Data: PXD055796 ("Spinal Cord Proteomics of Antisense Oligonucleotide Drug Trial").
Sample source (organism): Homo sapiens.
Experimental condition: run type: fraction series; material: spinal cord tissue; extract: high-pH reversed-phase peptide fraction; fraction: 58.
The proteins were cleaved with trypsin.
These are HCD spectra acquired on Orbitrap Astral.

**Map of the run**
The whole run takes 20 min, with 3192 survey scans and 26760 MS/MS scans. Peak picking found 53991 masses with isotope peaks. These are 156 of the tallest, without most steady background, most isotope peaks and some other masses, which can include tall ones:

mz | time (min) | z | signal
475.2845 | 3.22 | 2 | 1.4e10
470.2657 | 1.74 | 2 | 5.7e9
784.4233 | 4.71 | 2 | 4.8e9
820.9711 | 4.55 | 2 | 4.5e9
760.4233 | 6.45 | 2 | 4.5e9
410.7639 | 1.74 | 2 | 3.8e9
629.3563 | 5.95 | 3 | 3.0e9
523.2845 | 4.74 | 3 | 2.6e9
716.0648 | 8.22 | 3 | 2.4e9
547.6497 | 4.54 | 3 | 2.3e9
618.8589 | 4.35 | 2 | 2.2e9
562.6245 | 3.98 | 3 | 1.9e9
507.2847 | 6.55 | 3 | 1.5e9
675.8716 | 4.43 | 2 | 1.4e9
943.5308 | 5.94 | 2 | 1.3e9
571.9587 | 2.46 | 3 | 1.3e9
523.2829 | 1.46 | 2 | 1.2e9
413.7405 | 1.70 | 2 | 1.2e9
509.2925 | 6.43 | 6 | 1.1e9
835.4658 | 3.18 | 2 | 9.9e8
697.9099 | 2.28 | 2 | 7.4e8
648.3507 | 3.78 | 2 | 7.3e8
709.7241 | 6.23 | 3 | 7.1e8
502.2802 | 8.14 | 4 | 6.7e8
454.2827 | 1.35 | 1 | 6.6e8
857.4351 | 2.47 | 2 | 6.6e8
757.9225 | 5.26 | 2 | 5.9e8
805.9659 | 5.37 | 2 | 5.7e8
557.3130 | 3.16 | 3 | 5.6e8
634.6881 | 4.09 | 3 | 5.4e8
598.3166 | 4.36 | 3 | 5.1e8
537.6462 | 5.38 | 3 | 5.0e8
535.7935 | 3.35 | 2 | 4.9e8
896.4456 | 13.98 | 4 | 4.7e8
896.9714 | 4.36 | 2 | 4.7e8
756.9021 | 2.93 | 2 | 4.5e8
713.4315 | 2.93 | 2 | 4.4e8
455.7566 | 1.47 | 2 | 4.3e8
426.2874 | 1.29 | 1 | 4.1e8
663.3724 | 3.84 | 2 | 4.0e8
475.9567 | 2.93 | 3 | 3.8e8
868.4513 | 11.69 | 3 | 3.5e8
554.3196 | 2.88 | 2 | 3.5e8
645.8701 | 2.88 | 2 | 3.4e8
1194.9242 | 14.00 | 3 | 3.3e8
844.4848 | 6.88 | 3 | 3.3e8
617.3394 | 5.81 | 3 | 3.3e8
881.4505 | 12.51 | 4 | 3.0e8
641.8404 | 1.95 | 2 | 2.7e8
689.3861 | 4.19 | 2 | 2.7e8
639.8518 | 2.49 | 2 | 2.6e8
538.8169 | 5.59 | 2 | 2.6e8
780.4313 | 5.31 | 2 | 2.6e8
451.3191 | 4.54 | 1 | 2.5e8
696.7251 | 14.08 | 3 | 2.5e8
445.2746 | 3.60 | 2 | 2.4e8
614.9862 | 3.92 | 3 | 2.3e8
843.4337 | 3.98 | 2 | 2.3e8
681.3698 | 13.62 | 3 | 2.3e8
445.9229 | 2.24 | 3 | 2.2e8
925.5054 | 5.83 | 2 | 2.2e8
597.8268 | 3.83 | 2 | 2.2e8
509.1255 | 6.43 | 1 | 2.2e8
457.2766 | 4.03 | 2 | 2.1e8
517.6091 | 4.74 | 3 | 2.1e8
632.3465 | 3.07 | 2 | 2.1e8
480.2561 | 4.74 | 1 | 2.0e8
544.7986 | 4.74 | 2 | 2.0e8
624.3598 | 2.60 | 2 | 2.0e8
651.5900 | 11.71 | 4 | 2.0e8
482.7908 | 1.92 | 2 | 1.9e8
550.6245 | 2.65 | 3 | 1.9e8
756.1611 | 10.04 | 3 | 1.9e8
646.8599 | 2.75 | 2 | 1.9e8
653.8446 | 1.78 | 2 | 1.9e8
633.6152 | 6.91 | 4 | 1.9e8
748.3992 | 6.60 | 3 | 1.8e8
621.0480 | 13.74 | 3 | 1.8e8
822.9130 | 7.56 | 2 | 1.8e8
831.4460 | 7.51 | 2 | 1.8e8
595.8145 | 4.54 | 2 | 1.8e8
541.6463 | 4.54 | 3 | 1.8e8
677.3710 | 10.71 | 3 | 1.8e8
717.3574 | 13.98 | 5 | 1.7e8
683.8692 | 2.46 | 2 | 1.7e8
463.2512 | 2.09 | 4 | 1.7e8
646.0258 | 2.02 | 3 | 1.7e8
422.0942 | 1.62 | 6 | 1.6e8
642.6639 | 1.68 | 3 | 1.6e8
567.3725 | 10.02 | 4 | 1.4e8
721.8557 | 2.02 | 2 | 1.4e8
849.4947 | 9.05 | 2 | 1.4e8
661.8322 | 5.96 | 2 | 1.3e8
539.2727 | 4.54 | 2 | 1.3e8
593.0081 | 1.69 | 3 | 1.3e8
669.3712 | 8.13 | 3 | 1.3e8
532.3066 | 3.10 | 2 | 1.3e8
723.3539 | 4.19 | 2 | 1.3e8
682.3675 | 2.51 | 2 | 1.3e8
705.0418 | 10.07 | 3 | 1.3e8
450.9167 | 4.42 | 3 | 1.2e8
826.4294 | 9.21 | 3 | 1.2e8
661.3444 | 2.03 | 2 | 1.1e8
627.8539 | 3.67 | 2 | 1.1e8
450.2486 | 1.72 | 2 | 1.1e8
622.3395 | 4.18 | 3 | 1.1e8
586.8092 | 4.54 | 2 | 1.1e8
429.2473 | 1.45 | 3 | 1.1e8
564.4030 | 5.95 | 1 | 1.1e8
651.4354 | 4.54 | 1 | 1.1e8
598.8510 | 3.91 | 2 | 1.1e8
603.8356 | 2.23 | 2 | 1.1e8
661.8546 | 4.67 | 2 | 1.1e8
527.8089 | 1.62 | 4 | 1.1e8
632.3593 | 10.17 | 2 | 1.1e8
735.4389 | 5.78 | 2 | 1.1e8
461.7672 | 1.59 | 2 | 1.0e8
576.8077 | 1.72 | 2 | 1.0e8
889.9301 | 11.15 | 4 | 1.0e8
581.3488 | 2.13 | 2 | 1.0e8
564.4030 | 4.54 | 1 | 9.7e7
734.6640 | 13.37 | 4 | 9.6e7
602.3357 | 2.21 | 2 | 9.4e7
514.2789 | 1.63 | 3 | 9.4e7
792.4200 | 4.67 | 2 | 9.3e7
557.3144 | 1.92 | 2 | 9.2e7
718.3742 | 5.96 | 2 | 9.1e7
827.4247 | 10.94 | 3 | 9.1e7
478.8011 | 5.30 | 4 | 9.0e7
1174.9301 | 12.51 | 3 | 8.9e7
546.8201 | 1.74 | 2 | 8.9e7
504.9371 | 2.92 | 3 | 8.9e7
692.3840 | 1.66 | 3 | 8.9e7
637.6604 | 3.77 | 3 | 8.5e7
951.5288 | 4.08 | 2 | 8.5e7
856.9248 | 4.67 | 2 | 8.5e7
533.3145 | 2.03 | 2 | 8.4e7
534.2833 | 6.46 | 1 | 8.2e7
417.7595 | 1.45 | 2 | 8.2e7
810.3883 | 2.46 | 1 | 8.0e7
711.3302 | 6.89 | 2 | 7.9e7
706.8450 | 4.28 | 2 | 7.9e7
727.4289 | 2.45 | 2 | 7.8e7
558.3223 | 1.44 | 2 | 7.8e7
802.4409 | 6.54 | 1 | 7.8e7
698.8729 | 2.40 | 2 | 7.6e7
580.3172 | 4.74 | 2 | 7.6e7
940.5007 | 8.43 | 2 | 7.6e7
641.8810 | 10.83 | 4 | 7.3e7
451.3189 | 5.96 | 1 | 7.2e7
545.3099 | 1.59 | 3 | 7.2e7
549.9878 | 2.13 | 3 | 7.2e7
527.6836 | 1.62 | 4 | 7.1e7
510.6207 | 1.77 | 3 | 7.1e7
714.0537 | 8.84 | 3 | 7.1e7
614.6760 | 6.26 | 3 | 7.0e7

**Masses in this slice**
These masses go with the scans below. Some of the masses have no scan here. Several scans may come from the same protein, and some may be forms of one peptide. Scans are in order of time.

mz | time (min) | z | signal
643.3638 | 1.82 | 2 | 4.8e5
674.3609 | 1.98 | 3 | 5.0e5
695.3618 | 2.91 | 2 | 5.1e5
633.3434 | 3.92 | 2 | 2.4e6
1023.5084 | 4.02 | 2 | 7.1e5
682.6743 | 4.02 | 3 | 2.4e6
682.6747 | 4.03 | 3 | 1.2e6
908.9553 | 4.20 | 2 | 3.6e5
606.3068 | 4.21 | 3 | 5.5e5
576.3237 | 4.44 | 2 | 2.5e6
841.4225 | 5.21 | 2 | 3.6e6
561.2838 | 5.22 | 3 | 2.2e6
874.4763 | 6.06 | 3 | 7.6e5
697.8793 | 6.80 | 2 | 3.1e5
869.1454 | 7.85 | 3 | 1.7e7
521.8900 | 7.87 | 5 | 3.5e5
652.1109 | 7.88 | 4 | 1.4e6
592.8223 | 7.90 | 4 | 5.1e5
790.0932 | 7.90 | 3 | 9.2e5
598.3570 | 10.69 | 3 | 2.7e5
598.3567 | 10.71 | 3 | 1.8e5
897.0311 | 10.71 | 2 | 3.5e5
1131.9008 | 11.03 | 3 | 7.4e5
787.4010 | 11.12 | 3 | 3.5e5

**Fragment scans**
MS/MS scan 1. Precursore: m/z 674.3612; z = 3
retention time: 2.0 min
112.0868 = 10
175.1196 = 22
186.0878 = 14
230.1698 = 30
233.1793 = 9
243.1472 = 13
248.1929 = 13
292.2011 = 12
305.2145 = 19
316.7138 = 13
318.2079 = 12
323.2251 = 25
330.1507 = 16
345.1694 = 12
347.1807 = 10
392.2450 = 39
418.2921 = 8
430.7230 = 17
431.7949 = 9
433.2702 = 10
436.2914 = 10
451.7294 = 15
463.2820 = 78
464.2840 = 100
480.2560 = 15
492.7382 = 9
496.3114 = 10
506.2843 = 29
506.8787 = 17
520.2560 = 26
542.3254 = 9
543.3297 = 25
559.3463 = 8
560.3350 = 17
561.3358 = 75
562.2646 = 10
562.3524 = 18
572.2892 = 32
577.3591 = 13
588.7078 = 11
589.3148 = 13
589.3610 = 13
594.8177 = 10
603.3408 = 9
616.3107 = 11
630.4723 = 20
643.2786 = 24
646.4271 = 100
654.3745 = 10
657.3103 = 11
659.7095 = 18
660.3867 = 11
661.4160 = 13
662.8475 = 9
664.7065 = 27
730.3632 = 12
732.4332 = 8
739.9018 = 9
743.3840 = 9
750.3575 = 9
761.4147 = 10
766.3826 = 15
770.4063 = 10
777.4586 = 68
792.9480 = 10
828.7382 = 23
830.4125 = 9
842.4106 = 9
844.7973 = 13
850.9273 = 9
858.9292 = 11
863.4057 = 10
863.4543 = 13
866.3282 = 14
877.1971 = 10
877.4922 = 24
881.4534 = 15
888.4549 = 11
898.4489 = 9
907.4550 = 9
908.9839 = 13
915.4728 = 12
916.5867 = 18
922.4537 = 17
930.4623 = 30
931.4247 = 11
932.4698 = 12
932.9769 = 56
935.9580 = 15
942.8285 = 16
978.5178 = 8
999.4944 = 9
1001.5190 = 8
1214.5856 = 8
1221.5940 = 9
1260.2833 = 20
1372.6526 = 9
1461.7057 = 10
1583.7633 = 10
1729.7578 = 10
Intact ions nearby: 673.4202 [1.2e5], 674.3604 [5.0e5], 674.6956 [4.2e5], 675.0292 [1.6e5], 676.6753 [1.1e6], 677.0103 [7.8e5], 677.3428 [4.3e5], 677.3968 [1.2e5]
Sequence: (+304.21)-VASVESQGQEISGNRR [highly likely, 90%]
What each peak is: 175.1196 y1; 589.3148 y5; 480.2560 y8++; 616.3107 y11++; 730.3632 y13++; 562.3524 b3; 661.4160 b4; 877.4922 b6; 572.2892 y5-NH3; 999.4944 y9-NH3; 1214.5856 y11-NH3; 915.4728 b15-NH3++; 112.0868 Imm-R-NH3; 305.2145 cleaved tag

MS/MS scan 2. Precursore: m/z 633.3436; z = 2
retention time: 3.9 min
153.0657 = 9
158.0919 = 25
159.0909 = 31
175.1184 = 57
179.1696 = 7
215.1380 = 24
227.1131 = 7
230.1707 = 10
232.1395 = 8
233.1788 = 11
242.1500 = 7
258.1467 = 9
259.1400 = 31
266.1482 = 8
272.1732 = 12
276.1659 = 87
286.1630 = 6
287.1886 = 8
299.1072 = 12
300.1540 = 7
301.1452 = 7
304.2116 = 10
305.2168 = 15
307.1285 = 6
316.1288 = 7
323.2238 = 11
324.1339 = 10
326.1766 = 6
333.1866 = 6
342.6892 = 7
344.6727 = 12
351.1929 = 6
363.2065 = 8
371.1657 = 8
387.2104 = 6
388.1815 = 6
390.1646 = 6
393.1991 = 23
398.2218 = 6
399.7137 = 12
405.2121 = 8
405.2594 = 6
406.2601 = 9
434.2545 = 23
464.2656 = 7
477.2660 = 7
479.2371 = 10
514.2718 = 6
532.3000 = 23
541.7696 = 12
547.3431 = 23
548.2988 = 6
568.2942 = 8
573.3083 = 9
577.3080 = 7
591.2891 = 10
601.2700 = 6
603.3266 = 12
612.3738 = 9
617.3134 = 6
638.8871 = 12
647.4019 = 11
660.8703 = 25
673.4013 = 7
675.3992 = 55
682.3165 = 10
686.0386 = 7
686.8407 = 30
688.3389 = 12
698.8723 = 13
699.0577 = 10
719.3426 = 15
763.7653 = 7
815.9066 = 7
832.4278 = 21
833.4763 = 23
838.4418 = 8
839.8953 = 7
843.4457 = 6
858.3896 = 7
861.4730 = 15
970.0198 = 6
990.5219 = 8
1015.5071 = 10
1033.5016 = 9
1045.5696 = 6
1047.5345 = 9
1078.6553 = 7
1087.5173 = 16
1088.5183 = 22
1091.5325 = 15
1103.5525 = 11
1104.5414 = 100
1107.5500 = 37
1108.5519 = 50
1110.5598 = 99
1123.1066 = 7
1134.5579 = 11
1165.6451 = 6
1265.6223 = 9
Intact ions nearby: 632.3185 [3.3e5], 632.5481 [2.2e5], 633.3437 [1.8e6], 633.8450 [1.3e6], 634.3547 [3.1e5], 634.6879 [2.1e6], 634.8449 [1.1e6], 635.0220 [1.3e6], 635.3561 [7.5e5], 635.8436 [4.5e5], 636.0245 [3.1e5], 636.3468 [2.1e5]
Sequence: (+304.21)-EIQWETR [almost certain, 99%]
What each peak is: 175.1184 y1; 276.1659 y2; 405.2121 y3; 591.2891 y4; 719.3426 y5; 832.4278 y6; 434.2545 b1; 547.3431 b2; 675.3992 b3; 861.4730 b4; 990.5219 b5; 158.0919 y1-NH3; 259.1400 y2-NH3; 388.1815 y3-NH3; 406.2601 a1; 647.4019 a3; 833.4763 a4; 159.0909 Imm-W

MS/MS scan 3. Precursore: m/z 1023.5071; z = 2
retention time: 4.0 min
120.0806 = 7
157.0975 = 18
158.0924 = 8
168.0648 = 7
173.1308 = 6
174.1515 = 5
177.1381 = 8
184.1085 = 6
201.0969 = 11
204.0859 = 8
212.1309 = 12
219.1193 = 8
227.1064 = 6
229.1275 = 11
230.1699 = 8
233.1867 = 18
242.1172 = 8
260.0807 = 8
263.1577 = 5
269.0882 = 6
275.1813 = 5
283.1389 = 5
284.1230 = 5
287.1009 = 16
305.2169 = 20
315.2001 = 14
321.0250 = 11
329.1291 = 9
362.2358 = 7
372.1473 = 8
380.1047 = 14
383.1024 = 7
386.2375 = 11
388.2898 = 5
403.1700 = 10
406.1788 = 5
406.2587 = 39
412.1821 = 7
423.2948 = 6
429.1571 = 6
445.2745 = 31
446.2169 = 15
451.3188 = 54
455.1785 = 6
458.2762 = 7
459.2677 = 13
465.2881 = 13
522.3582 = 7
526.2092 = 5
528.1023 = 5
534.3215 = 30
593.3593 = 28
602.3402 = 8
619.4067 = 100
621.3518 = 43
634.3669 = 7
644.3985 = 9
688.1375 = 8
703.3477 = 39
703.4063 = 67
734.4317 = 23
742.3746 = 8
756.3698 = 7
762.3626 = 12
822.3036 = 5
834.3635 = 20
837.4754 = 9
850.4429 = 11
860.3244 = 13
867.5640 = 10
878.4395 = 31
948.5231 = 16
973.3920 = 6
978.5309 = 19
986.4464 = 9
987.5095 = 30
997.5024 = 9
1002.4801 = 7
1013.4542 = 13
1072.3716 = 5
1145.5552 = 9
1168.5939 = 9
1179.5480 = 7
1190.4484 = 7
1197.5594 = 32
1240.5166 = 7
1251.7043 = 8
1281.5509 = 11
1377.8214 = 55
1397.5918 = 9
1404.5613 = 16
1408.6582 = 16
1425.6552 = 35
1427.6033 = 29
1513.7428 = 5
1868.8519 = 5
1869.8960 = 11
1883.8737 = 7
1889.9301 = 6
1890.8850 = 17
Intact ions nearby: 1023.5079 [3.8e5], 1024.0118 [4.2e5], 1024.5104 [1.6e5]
Sequence: (+304.21)-TQSPC(+57.02)FGDDDPAK(+304.21) [almost certain, 99%]
What each peak is: 451.3188 y1; 522.3582 y2; 619.4067 y3; 734.4317 y4; 1168.5939 y8; 1425.6552 y10; 406.2587 b1; 534.3215 b2; 621.3518 b3; 878.4395 b5; 1197.5594 b8; 1427.6033 b10; 1408.6582 y10-NH3; 1179.5480 b8-H2O; 593.3593 a3; 850.4429 a5; 284.1230 int(DPA); 120.0806 Imm-F

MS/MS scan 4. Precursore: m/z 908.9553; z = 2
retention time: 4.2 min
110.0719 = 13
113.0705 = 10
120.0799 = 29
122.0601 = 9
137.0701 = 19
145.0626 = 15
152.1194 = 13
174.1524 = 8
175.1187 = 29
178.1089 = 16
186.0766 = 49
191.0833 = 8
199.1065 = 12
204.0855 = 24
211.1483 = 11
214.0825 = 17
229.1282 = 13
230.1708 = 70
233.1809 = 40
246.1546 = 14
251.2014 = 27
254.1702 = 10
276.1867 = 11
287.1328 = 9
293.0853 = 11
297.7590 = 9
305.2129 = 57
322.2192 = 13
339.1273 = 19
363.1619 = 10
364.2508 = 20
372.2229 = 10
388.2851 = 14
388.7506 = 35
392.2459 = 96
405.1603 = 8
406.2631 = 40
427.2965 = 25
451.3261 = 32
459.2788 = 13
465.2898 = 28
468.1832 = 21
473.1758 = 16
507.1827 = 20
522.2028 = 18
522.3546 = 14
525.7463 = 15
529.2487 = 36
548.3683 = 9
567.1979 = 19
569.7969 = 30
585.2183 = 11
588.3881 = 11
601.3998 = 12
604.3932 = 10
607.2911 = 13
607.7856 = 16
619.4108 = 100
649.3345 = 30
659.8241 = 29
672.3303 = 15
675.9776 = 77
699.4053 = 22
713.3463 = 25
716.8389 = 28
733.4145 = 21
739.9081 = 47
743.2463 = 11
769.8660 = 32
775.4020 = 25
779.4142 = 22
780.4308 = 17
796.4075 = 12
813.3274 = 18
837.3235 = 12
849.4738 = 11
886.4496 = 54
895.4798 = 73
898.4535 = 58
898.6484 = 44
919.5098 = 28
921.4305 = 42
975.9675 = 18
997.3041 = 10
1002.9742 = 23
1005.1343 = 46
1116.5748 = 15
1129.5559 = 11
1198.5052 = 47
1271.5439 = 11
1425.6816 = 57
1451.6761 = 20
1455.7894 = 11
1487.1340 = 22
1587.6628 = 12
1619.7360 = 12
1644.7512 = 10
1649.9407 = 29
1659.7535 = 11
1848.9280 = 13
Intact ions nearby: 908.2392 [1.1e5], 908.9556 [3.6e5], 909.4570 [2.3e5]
Against scan 3, the neutral mass is about 229.10 Da lighter. The peaks in common include scan 3's y1, y2, y3 and y10. Moved by the same mass: that scan's b3 to 392.2459 (b1 here), b5 to 649.3345 (b3 here), b10 to 1198.5052 (b8 here).
Sequence: (+304.21)-SPC(+57.02)FGDDDPAK(+304.21) [almost certain, 99%]
What each peak is: 451.3261 y1; 522.3546 y2; 619.4108 y3; 849.4738 y5; 1425.6816 y10; 713.3463 y10++; 392.2459 b1; 649.3345 b3; 796.4075 b4; 1198.5052 b8; 364.2508 a1; 120.0799 Imm-F

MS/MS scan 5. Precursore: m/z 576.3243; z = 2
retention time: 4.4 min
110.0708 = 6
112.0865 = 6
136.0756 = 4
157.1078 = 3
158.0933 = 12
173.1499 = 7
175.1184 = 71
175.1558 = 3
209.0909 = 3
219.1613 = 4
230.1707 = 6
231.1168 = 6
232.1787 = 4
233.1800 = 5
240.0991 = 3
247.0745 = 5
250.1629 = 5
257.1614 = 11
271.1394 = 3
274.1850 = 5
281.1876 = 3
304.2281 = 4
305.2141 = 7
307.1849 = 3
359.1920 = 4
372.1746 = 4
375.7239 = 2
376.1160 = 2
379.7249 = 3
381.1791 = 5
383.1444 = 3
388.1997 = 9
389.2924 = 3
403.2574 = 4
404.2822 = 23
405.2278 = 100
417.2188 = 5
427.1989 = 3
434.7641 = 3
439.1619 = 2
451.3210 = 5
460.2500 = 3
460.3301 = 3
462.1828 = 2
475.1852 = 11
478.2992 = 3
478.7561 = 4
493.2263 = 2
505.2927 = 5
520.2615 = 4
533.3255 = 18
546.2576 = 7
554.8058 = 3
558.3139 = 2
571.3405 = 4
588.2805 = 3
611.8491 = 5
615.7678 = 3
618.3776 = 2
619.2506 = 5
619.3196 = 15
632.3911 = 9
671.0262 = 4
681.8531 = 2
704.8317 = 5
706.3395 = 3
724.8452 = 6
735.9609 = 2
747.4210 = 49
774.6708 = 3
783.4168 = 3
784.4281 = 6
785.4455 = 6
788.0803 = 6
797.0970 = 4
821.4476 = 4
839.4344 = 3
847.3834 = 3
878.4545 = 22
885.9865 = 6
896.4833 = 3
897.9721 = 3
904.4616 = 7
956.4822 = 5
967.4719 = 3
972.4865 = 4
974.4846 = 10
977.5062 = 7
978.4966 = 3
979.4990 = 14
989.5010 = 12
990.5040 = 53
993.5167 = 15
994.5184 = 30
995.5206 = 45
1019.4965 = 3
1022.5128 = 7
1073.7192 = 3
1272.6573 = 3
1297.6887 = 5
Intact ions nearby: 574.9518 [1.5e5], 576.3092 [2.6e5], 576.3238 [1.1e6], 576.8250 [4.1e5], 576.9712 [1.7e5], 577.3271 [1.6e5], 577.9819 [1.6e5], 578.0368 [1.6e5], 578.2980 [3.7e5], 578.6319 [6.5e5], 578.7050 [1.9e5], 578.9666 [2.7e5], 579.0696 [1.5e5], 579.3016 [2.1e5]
Sequence: (+304.21)-VEVDMVR [highly likely, 85%]; else (+304.21)-DLVDMVR [less likely, 10%]
The fragments do not clearly separate these candidates.
What each peak is, taking the likeliest candidate: 175.1184 y1; 274.1850 y2; 405.2278 y3; 520.2615 y4; 619.3196 y5; 404.2822 b1; 533.3255 b2; 632.3911 b3; 747.4210 b4; 878.4545 b5; 157.1078 y1-H2O; 158.0933 y1-NH3; 257.1614 y2-NH3; 388.1997 y3-NH3; 231.1168 int(MV); 247.0745 int(DM); 475.1852 int(EVDM); 112.0865 Imm-R-NH3; 305.2141 cleaved tag

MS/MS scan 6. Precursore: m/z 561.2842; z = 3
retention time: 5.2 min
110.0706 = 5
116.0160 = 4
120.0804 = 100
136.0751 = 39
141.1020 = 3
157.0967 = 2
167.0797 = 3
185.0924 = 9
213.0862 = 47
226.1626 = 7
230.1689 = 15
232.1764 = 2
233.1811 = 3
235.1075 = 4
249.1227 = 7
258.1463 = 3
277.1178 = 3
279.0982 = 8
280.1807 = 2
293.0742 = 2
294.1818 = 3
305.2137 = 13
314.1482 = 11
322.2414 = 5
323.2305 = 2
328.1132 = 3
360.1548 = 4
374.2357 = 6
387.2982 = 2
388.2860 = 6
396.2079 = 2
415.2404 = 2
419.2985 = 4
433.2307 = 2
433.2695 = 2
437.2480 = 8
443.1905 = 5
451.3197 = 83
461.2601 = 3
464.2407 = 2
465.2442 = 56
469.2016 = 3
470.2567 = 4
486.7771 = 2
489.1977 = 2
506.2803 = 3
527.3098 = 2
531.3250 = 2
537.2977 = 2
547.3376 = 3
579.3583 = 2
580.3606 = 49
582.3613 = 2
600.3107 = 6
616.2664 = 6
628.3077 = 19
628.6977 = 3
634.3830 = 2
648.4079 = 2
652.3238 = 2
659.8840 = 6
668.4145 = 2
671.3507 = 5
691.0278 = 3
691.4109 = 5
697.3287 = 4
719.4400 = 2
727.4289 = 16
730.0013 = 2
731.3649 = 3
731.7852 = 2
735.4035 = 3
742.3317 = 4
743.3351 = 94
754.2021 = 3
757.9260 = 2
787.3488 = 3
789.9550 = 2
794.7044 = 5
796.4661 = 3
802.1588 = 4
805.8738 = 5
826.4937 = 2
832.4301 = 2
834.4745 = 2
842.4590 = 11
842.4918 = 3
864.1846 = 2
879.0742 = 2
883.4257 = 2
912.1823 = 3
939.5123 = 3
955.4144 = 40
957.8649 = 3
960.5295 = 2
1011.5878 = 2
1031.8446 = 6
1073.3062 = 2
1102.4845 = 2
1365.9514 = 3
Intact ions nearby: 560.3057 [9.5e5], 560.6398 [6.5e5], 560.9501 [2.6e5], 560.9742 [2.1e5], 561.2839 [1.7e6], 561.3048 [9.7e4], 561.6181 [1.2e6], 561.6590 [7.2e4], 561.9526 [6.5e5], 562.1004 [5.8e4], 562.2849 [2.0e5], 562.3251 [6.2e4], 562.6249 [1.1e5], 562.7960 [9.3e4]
Sequence: (+304.21)-C(+57.02)YDPDFEK(+304.21) [almost certain, 99%]
What each peak is: 451.3197 y1; 226.1626 y1++; 580.3606 y2; 727.4289 y3; 842.4590 y4; 939.5123 y5; 470.2567 y5++; 465.2442 b1; 628.3077 b2; 743.3351 b3; 955.4144 b5; 1102.4845 b6; 437.2480 a1; 600.3107 a2; 185.0924 int(DP-CO); 213.0862 int(DP); 249.1227 int(FE-CO); 277.1178 int(FE); 279.0982 int(YD); 328.1132 int(DPD); 360.1548 int(PDF); 489.1977 int(PDFE); 120.0804 Imm-F; 136.0751 Imm-Y; 305.2137 cleaved tag

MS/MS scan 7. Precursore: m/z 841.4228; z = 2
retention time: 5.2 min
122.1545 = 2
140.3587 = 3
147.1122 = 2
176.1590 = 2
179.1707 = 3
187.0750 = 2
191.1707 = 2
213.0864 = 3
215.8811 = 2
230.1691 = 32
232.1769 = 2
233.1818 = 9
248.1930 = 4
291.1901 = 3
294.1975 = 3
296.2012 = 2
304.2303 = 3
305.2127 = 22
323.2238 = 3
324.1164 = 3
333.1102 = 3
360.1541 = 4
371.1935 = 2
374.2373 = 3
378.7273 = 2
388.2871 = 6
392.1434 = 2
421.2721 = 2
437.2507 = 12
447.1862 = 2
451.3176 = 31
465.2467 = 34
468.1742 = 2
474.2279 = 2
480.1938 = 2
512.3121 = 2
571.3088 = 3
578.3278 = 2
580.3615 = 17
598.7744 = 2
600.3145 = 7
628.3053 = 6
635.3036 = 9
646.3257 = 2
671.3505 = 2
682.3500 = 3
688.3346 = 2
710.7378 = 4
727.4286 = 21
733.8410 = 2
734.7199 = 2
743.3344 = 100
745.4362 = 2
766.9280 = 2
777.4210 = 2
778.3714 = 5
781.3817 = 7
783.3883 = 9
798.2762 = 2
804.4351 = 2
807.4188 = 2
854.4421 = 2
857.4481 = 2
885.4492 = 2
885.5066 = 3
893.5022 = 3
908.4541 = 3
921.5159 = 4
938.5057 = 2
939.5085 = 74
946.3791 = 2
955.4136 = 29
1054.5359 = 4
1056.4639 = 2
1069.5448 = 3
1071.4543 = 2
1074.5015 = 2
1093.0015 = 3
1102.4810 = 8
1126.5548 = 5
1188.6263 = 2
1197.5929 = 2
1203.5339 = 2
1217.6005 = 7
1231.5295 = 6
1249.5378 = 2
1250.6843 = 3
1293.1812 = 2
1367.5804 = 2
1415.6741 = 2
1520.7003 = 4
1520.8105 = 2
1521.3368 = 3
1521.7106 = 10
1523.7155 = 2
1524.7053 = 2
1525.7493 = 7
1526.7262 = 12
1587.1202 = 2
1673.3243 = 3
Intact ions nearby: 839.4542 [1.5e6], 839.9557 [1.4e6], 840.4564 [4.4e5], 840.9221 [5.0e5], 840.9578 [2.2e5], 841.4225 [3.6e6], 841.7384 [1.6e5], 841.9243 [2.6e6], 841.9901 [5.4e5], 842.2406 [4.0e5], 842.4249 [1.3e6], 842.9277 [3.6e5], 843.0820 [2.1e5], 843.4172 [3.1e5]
Same neutral mass as scan 6, at another charge and at about the same time. Recurring here: that scan's b2, b3, b5, b6, y1, y2, y3 and y5.
Sequence: (+304.21)-C(+57.02)YDPDFEK(+304.21) [almost certain, 98%]
What each peak is: 451.3176 y1; 580.3615 y2; 727.4286 y3; 939.5085 y5; 1054.5359 y6; 1217.6005 y7; 465.2467 b1; 628.3053 b2; 743.3344 b3; 955.4136 b5; 1102.4810 b6; 1231.5295 b7; 437.2507 a1; 600.3145 a2; 1203.5339 a7; 213.0864 int(DP); 360.1541 int(PDF); 392.1434 int(DFE); 305.2127 cleaved tag

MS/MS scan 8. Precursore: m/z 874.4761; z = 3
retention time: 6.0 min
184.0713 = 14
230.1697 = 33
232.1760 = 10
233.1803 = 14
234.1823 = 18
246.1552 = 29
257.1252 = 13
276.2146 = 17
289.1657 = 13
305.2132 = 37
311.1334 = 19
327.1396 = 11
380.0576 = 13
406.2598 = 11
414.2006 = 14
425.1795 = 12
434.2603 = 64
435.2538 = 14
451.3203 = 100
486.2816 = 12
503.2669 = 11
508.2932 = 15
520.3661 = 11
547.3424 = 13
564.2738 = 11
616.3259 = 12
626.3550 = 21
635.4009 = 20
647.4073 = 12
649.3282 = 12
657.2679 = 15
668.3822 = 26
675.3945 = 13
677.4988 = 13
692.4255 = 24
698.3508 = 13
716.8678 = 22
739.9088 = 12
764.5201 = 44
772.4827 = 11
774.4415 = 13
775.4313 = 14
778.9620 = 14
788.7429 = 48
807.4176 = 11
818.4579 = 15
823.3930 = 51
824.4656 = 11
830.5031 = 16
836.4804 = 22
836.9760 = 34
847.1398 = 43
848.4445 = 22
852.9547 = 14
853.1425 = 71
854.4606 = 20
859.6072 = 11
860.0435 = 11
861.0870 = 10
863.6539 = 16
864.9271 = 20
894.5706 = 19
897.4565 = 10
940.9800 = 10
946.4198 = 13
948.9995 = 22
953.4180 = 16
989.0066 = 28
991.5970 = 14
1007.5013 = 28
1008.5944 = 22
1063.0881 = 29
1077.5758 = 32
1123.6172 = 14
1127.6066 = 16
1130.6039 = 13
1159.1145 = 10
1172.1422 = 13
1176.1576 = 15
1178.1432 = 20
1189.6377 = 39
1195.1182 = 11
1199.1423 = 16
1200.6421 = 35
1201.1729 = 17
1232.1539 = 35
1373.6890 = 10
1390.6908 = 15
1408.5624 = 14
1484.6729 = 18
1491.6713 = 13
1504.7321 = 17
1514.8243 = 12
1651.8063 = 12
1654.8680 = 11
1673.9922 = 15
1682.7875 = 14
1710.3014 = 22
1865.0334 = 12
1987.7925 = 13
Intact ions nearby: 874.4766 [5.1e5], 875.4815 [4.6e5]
Sequence: (+304.21)-ELQEM(+15.99)DK(+304.21)DDESLIK(+304.21) [almost certain, 99%]
What each peak is: 451.3203 y1; 677.4988 y3; 764.5201 y4; 1008.5944 y6; 1123.6172 y7; 434.2603 b1; 547.3424 b2; 675.3945 b3; 807.4176 b8++; 864.9271 b9++; 406.2598 a1; 647.4073 a3; 853.1425 precursor-CH4SO+++; 305.2132 cleaved tag

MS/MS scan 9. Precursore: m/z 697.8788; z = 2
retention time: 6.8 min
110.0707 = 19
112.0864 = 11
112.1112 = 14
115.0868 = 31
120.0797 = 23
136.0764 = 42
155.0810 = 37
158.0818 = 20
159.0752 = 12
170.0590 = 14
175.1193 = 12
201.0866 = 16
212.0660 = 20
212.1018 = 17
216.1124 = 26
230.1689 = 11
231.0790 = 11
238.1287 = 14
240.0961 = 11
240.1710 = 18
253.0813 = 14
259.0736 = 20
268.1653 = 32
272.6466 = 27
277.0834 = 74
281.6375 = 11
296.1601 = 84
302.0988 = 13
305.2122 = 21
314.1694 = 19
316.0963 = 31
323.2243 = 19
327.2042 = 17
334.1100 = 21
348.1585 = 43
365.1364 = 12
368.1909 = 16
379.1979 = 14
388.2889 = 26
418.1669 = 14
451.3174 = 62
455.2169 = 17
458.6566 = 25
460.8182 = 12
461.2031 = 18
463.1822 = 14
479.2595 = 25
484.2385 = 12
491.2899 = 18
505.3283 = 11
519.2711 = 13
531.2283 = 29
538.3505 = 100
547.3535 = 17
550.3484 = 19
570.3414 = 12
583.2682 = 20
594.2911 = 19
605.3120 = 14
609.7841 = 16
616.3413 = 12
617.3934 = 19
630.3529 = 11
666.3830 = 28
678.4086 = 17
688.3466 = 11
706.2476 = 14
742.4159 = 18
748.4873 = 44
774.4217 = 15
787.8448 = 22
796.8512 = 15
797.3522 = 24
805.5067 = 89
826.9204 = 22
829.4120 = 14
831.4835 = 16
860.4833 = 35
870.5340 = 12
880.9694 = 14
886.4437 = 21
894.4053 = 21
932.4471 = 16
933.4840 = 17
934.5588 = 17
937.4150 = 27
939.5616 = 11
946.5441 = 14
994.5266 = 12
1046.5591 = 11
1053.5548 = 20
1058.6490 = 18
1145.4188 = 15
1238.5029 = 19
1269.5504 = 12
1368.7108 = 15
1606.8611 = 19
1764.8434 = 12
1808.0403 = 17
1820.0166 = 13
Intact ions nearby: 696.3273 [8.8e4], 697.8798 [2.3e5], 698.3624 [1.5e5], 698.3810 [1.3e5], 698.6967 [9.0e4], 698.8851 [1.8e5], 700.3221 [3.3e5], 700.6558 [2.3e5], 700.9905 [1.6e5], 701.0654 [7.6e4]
Sequence: (+42.01)-ASIM(+15.99)EGPLSK(+304.21) [almost certain, 99%]
What each peak is: 451.3174 y1; 538.3505 y2; 748.4873 y4; 805.5067 y5; 934.5588 y6; 201.0866 b2; 314.1694 b3; 461.2031 b4; 296.1601 b3-H2O; 583.2682 b6-CH4SO; 268.1653 int(GPL); 348.1585 int(SIM(+15.99)); 305.2122 cleaved tag

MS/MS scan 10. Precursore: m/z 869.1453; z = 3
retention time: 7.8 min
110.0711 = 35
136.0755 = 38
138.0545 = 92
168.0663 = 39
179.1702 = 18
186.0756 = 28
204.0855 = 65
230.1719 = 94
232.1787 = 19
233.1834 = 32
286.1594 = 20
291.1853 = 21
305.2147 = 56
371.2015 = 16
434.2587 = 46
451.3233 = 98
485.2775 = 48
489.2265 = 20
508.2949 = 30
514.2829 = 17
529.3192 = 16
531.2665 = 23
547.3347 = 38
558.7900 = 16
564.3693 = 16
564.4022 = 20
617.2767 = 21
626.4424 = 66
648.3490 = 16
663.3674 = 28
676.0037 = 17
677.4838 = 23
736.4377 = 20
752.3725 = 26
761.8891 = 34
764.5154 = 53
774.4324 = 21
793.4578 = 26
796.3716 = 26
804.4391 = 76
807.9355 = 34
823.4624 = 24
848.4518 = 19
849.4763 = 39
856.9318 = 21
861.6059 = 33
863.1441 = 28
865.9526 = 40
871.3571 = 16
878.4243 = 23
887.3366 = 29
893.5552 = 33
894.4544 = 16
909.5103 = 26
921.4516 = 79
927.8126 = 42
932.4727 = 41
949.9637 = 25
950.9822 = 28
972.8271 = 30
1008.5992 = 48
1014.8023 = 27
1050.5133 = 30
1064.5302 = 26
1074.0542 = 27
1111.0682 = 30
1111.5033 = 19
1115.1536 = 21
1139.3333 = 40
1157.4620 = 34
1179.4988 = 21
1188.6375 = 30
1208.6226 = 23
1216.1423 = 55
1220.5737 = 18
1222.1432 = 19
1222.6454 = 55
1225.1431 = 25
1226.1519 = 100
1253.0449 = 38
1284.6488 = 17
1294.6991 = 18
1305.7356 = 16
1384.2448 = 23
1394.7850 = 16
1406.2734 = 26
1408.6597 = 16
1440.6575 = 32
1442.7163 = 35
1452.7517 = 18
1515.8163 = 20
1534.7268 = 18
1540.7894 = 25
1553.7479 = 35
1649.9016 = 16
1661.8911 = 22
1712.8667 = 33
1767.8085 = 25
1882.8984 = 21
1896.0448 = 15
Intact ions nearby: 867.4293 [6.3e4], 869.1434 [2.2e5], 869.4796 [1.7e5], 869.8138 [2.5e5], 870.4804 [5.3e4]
Against scan 8, the neutral mass is about 15.99 Da lighter. Shared peaks include that scan's b1, b2, y1, y3, y4 and y6. Shifted by that mass, divided by the ion's charge: that scan's b9++ to 856.9318.
Sequence: (+304.21)-ELQEMDK(+304.21)DDESLIK(+304.21) [almost certain, 99%]
What each peak is: 451.3233 y1; 564.4022 y2; 677.4838 y3; 764.5154 y4; 893.5552 y5; 1008.5992 y6; 434.2587 b1; 547.3347 b2; 804.4391 b4; 1050.5133 b6; 1712.8667 b9; 856.9318 b9++; 921.4516 b10++; 863.1441 precursor-H2O+++; 305.2147 cleaved tag

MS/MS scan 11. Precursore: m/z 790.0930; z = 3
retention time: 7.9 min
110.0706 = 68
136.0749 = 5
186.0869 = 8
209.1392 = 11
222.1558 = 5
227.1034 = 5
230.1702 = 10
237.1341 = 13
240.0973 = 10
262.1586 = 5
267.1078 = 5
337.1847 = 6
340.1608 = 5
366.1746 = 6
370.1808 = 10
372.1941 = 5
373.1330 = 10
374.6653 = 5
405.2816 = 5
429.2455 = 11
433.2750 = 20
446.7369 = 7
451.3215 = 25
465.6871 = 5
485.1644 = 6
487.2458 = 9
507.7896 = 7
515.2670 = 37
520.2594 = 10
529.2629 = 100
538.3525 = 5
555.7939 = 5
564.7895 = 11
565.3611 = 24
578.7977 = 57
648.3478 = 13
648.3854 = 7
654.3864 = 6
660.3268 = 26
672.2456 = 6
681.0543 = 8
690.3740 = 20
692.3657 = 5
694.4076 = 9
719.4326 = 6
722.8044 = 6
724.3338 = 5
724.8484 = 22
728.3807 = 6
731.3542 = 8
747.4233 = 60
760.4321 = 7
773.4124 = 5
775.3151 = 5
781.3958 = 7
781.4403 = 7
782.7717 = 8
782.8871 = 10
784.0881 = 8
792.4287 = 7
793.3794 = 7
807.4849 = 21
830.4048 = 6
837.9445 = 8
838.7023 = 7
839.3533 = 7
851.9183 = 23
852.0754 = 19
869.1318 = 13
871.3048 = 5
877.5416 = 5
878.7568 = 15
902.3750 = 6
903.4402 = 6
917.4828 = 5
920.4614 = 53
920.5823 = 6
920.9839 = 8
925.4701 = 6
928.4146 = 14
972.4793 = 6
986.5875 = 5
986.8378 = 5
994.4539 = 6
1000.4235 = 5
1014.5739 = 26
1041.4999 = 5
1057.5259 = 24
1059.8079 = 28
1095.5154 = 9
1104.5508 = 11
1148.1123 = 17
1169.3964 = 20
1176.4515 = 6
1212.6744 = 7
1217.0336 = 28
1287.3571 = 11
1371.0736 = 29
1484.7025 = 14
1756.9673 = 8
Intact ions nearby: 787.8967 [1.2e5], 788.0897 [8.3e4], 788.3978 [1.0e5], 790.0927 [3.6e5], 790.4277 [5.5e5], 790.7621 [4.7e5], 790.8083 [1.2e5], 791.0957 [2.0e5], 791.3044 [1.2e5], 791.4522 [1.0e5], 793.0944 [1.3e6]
Sequence: (+304.21)-QQETEHVYELLENK(+304.21) [almost certain, 99%]
What each peak is: 451.3215 y1; 565.3611 y2; 694.4076 y3; 807.4849 y4; 920.5823 y5; 1212.6744 y7; 433.2750 b1; 690.3740 b3; 920.4614 b5; 1057.5259 b6; 529.2629 b6++; 578.7977 b7++; 660.3268 b8++; 724.8484 b9++; 781.3958 b10++; 837.9445 b11++; 773.4124 b4-H2O; 903.4402 b5-NH3; 520.2594 b6-H2O++; 405.2816 a1; 784.0881 precursor-H2O+++; 209.1392 int(HV-CO); 237.1341 int(HV); 267.1078 int(EH); 366.1746 int(EHV); 110.0706 Imm-H; 136.0749 Imm-Y

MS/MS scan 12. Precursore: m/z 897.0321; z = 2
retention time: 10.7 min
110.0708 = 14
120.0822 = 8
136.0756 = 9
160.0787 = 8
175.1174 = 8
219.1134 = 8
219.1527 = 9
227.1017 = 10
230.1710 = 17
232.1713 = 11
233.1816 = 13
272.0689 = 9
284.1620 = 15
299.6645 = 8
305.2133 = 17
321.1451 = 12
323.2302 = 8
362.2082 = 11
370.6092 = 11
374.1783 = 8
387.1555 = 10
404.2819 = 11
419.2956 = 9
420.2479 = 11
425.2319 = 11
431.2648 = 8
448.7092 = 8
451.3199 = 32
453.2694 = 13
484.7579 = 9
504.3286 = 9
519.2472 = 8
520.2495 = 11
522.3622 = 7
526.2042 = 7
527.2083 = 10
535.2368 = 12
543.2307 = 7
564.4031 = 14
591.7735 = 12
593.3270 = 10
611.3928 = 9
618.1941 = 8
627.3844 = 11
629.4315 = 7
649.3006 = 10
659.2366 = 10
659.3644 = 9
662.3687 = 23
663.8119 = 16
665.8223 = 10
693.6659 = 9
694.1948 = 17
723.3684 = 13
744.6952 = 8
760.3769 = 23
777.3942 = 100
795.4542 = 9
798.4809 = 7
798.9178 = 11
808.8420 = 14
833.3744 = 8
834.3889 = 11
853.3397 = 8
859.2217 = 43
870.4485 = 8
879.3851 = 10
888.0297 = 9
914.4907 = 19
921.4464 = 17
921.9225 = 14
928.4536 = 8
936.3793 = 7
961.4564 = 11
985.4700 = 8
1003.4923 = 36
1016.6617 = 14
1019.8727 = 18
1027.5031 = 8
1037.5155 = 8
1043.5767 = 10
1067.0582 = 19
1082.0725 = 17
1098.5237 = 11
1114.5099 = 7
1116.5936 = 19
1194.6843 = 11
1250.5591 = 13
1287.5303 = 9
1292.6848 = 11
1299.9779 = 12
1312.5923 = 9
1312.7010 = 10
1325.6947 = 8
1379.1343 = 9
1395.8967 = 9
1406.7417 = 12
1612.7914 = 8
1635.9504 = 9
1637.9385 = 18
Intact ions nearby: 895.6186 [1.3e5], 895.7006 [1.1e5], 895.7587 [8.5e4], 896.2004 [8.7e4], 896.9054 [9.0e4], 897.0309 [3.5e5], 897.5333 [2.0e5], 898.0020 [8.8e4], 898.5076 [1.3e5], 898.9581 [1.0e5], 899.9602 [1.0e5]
Sequence: (+304.21)-DIEDPELIIK(+304.21) [almost certain, 99%]
What each peak is: 451.3199 y1; 564.4031 y2; 1016.6617 y6; 662.3687 b3; 777.3942 b4; 1003.4923 b6; 985.4700 b6-H2O; 888.0297 precursor-H2O++; 453.2694 int(PELI); 305.2133 cleaved tag

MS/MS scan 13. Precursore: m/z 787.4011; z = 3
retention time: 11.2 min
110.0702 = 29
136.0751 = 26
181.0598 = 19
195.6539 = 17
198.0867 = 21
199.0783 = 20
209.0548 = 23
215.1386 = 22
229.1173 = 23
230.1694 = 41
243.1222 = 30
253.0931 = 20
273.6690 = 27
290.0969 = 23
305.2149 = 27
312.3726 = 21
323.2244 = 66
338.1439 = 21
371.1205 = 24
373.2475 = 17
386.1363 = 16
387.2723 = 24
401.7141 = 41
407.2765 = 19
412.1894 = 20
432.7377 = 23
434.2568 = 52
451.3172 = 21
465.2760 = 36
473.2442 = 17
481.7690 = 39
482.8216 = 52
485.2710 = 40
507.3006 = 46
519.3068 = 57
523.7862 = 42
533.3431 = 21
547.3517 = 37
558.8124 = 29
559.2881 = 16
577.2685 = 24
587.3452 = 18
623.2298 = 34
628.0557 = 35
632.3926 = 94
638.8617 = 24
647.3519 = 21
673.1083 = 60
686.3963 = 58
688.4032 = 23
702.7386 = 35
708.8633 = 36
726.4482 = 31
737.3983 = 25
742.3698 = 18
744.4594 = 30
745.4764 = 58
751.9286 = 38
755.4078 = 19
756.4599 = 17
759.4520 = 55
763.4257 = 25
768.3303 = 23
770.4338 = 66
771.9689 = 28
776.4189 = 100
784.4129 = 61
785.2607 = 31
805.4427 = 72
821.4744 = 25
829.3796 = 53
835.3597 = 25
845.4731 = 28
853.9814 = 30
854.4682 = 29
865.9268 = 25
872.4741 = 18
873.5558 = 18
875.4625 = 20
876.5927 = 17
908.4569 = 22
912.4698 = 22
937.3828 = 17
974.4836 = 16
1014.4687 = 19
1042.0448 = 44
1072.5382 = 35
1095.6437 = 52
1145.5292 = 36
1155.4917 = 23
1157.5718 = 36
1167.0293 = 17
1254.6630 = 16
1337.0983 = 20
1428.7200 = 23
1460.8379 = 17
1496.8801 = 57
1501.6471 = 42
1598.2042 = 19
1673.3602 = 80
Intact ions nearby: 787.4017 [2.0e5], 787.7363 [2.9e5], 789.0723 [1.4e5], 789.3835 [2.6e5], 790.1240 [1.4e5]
Sequence: (+304.21)-VDILENQVMDN(+0.98)HMELVR [about even, 40%]
What each peak is: 387.2723 y3; 647.3519 y5; 784.4129 y6; 1014.4687 y8; 519.3068 b2; 632.3926 b3; 745.4764 b4; 110.0702 Imm-H; 305.2149 cleaved tag

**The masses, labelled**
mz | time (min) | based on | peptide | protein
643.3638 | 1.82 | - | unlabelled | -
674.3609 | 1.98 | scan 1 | (+304.21)-VASVESQGQEISGNRR | PDE4DIP
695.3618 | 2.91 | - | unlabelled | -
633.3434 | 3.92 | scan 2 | (+304.21)-EIQWETR | OSBPL9
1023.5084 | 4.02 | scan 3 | (+304.21)-TQSPC(+57.02)FGDDDPAK(+304.21) | SCRN1
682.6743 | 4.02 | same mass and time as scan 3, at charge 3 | (+304.21)-TQSPC(+57.02)FGDDDPAK(+304.21) | SCRN1
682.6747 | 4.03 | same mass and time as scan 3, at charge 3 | (+304.21)-TQSPC(+57.02)FGDDDPAK(+304.21) | SCRN1
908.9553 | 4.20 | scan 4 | (+304.21)-SPC(+57.02)FGDDDPAK(+304.21) | SCRN1
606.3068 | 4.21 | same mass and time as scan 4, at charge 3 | (+304.21)-SPC(+57.02)FGDDDPAK(+304.21) | SCRN1
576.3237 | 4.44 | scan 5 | (+304.21)-VEVDMVR | PIGS
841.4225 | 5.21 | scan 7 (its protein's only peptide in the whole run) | (+304.21)-C(+57.02)YDPDFEK(+304.21) | GSTM5 (or a close relative) (rests on one peptide)
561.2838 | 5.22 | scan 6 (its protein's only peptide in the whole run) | (+304.21)-C(+57.02)YDPDFEK(+304.21) | GSTM5 (or a close relative) (rests on one peptide)
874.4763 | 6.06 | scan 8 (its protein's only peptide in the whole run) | (+304.21)-ELQEM(+15.99)DK(+304.21)DDESLIK(+304.21) | ARHGDIB (rests on one peptide)
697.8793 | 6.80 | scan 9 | (+42.01)-ASIM(+15.99)EGPLSK(+304.21) | OSBPL9
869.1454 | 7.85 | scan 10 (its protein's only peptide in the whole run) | (+304.21)-ELQEMDK(+304.21)DDESLIK(+304.21) | ARHGDIB (rests on one peptide)
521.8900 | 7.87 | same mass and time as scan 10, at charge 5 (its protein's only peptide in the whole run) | (+304.21)-ELQEMDK(+304.21)DDESLIK(+304.21) | ARHGDIB (rests on one peptide)
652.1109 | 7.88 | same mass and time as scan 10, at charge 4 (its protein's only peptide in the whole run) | (+304.21)-ELQEMDK(+304.21)DDESLIK(+304.21) | ARHGDIB (rests on one peptide)
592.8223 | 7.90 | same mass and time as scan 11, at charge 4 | (+304.21)-QQETEHVYELLENK(+304.21) | PDE4DIP
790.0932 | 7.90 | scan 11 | (+304.21)-QQETEHVYELLENK(+304.21) | PDE4DIP
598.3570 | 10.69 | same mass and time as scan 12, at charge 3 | (+304.21)-DIEDPELIIK(+304.21) | TMEM63C
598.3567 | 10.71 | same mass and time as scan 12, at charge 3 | (+304.21)-DIEDPELIIK(+304.21) | TMEM63C
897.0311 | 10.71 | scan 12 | (+304.21)-DIEDPELIIK(+304.21) | TMEM63C
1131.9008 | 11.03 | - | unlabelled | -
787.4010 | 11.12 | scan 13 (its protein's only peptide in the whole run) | (+304.21)-VDILENQVMDN(+0.98)HMELVR (only a guess) | GSTM5, if the peptide is right (rests on one peptide)

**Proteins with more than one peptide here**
- Scans 1 and 11: 2 peptides of Myomegalin (PDE4DIP, Q5VU43). These scans cover residues 95-108 and 841-856 of its 2346 residues.
- Scans 2 and 9: 2 peptides of Oxysterol-binding protein-related protein 9 (OSBPL9, Q96SU4). These scans cover residues 2-11 and 706-712 of its 736 residues.
- Scans 3 and 4: 2 peptides of Secernin-1 (SCRN1, Q12765). These scans cover residues 320-332 of its 414 residues.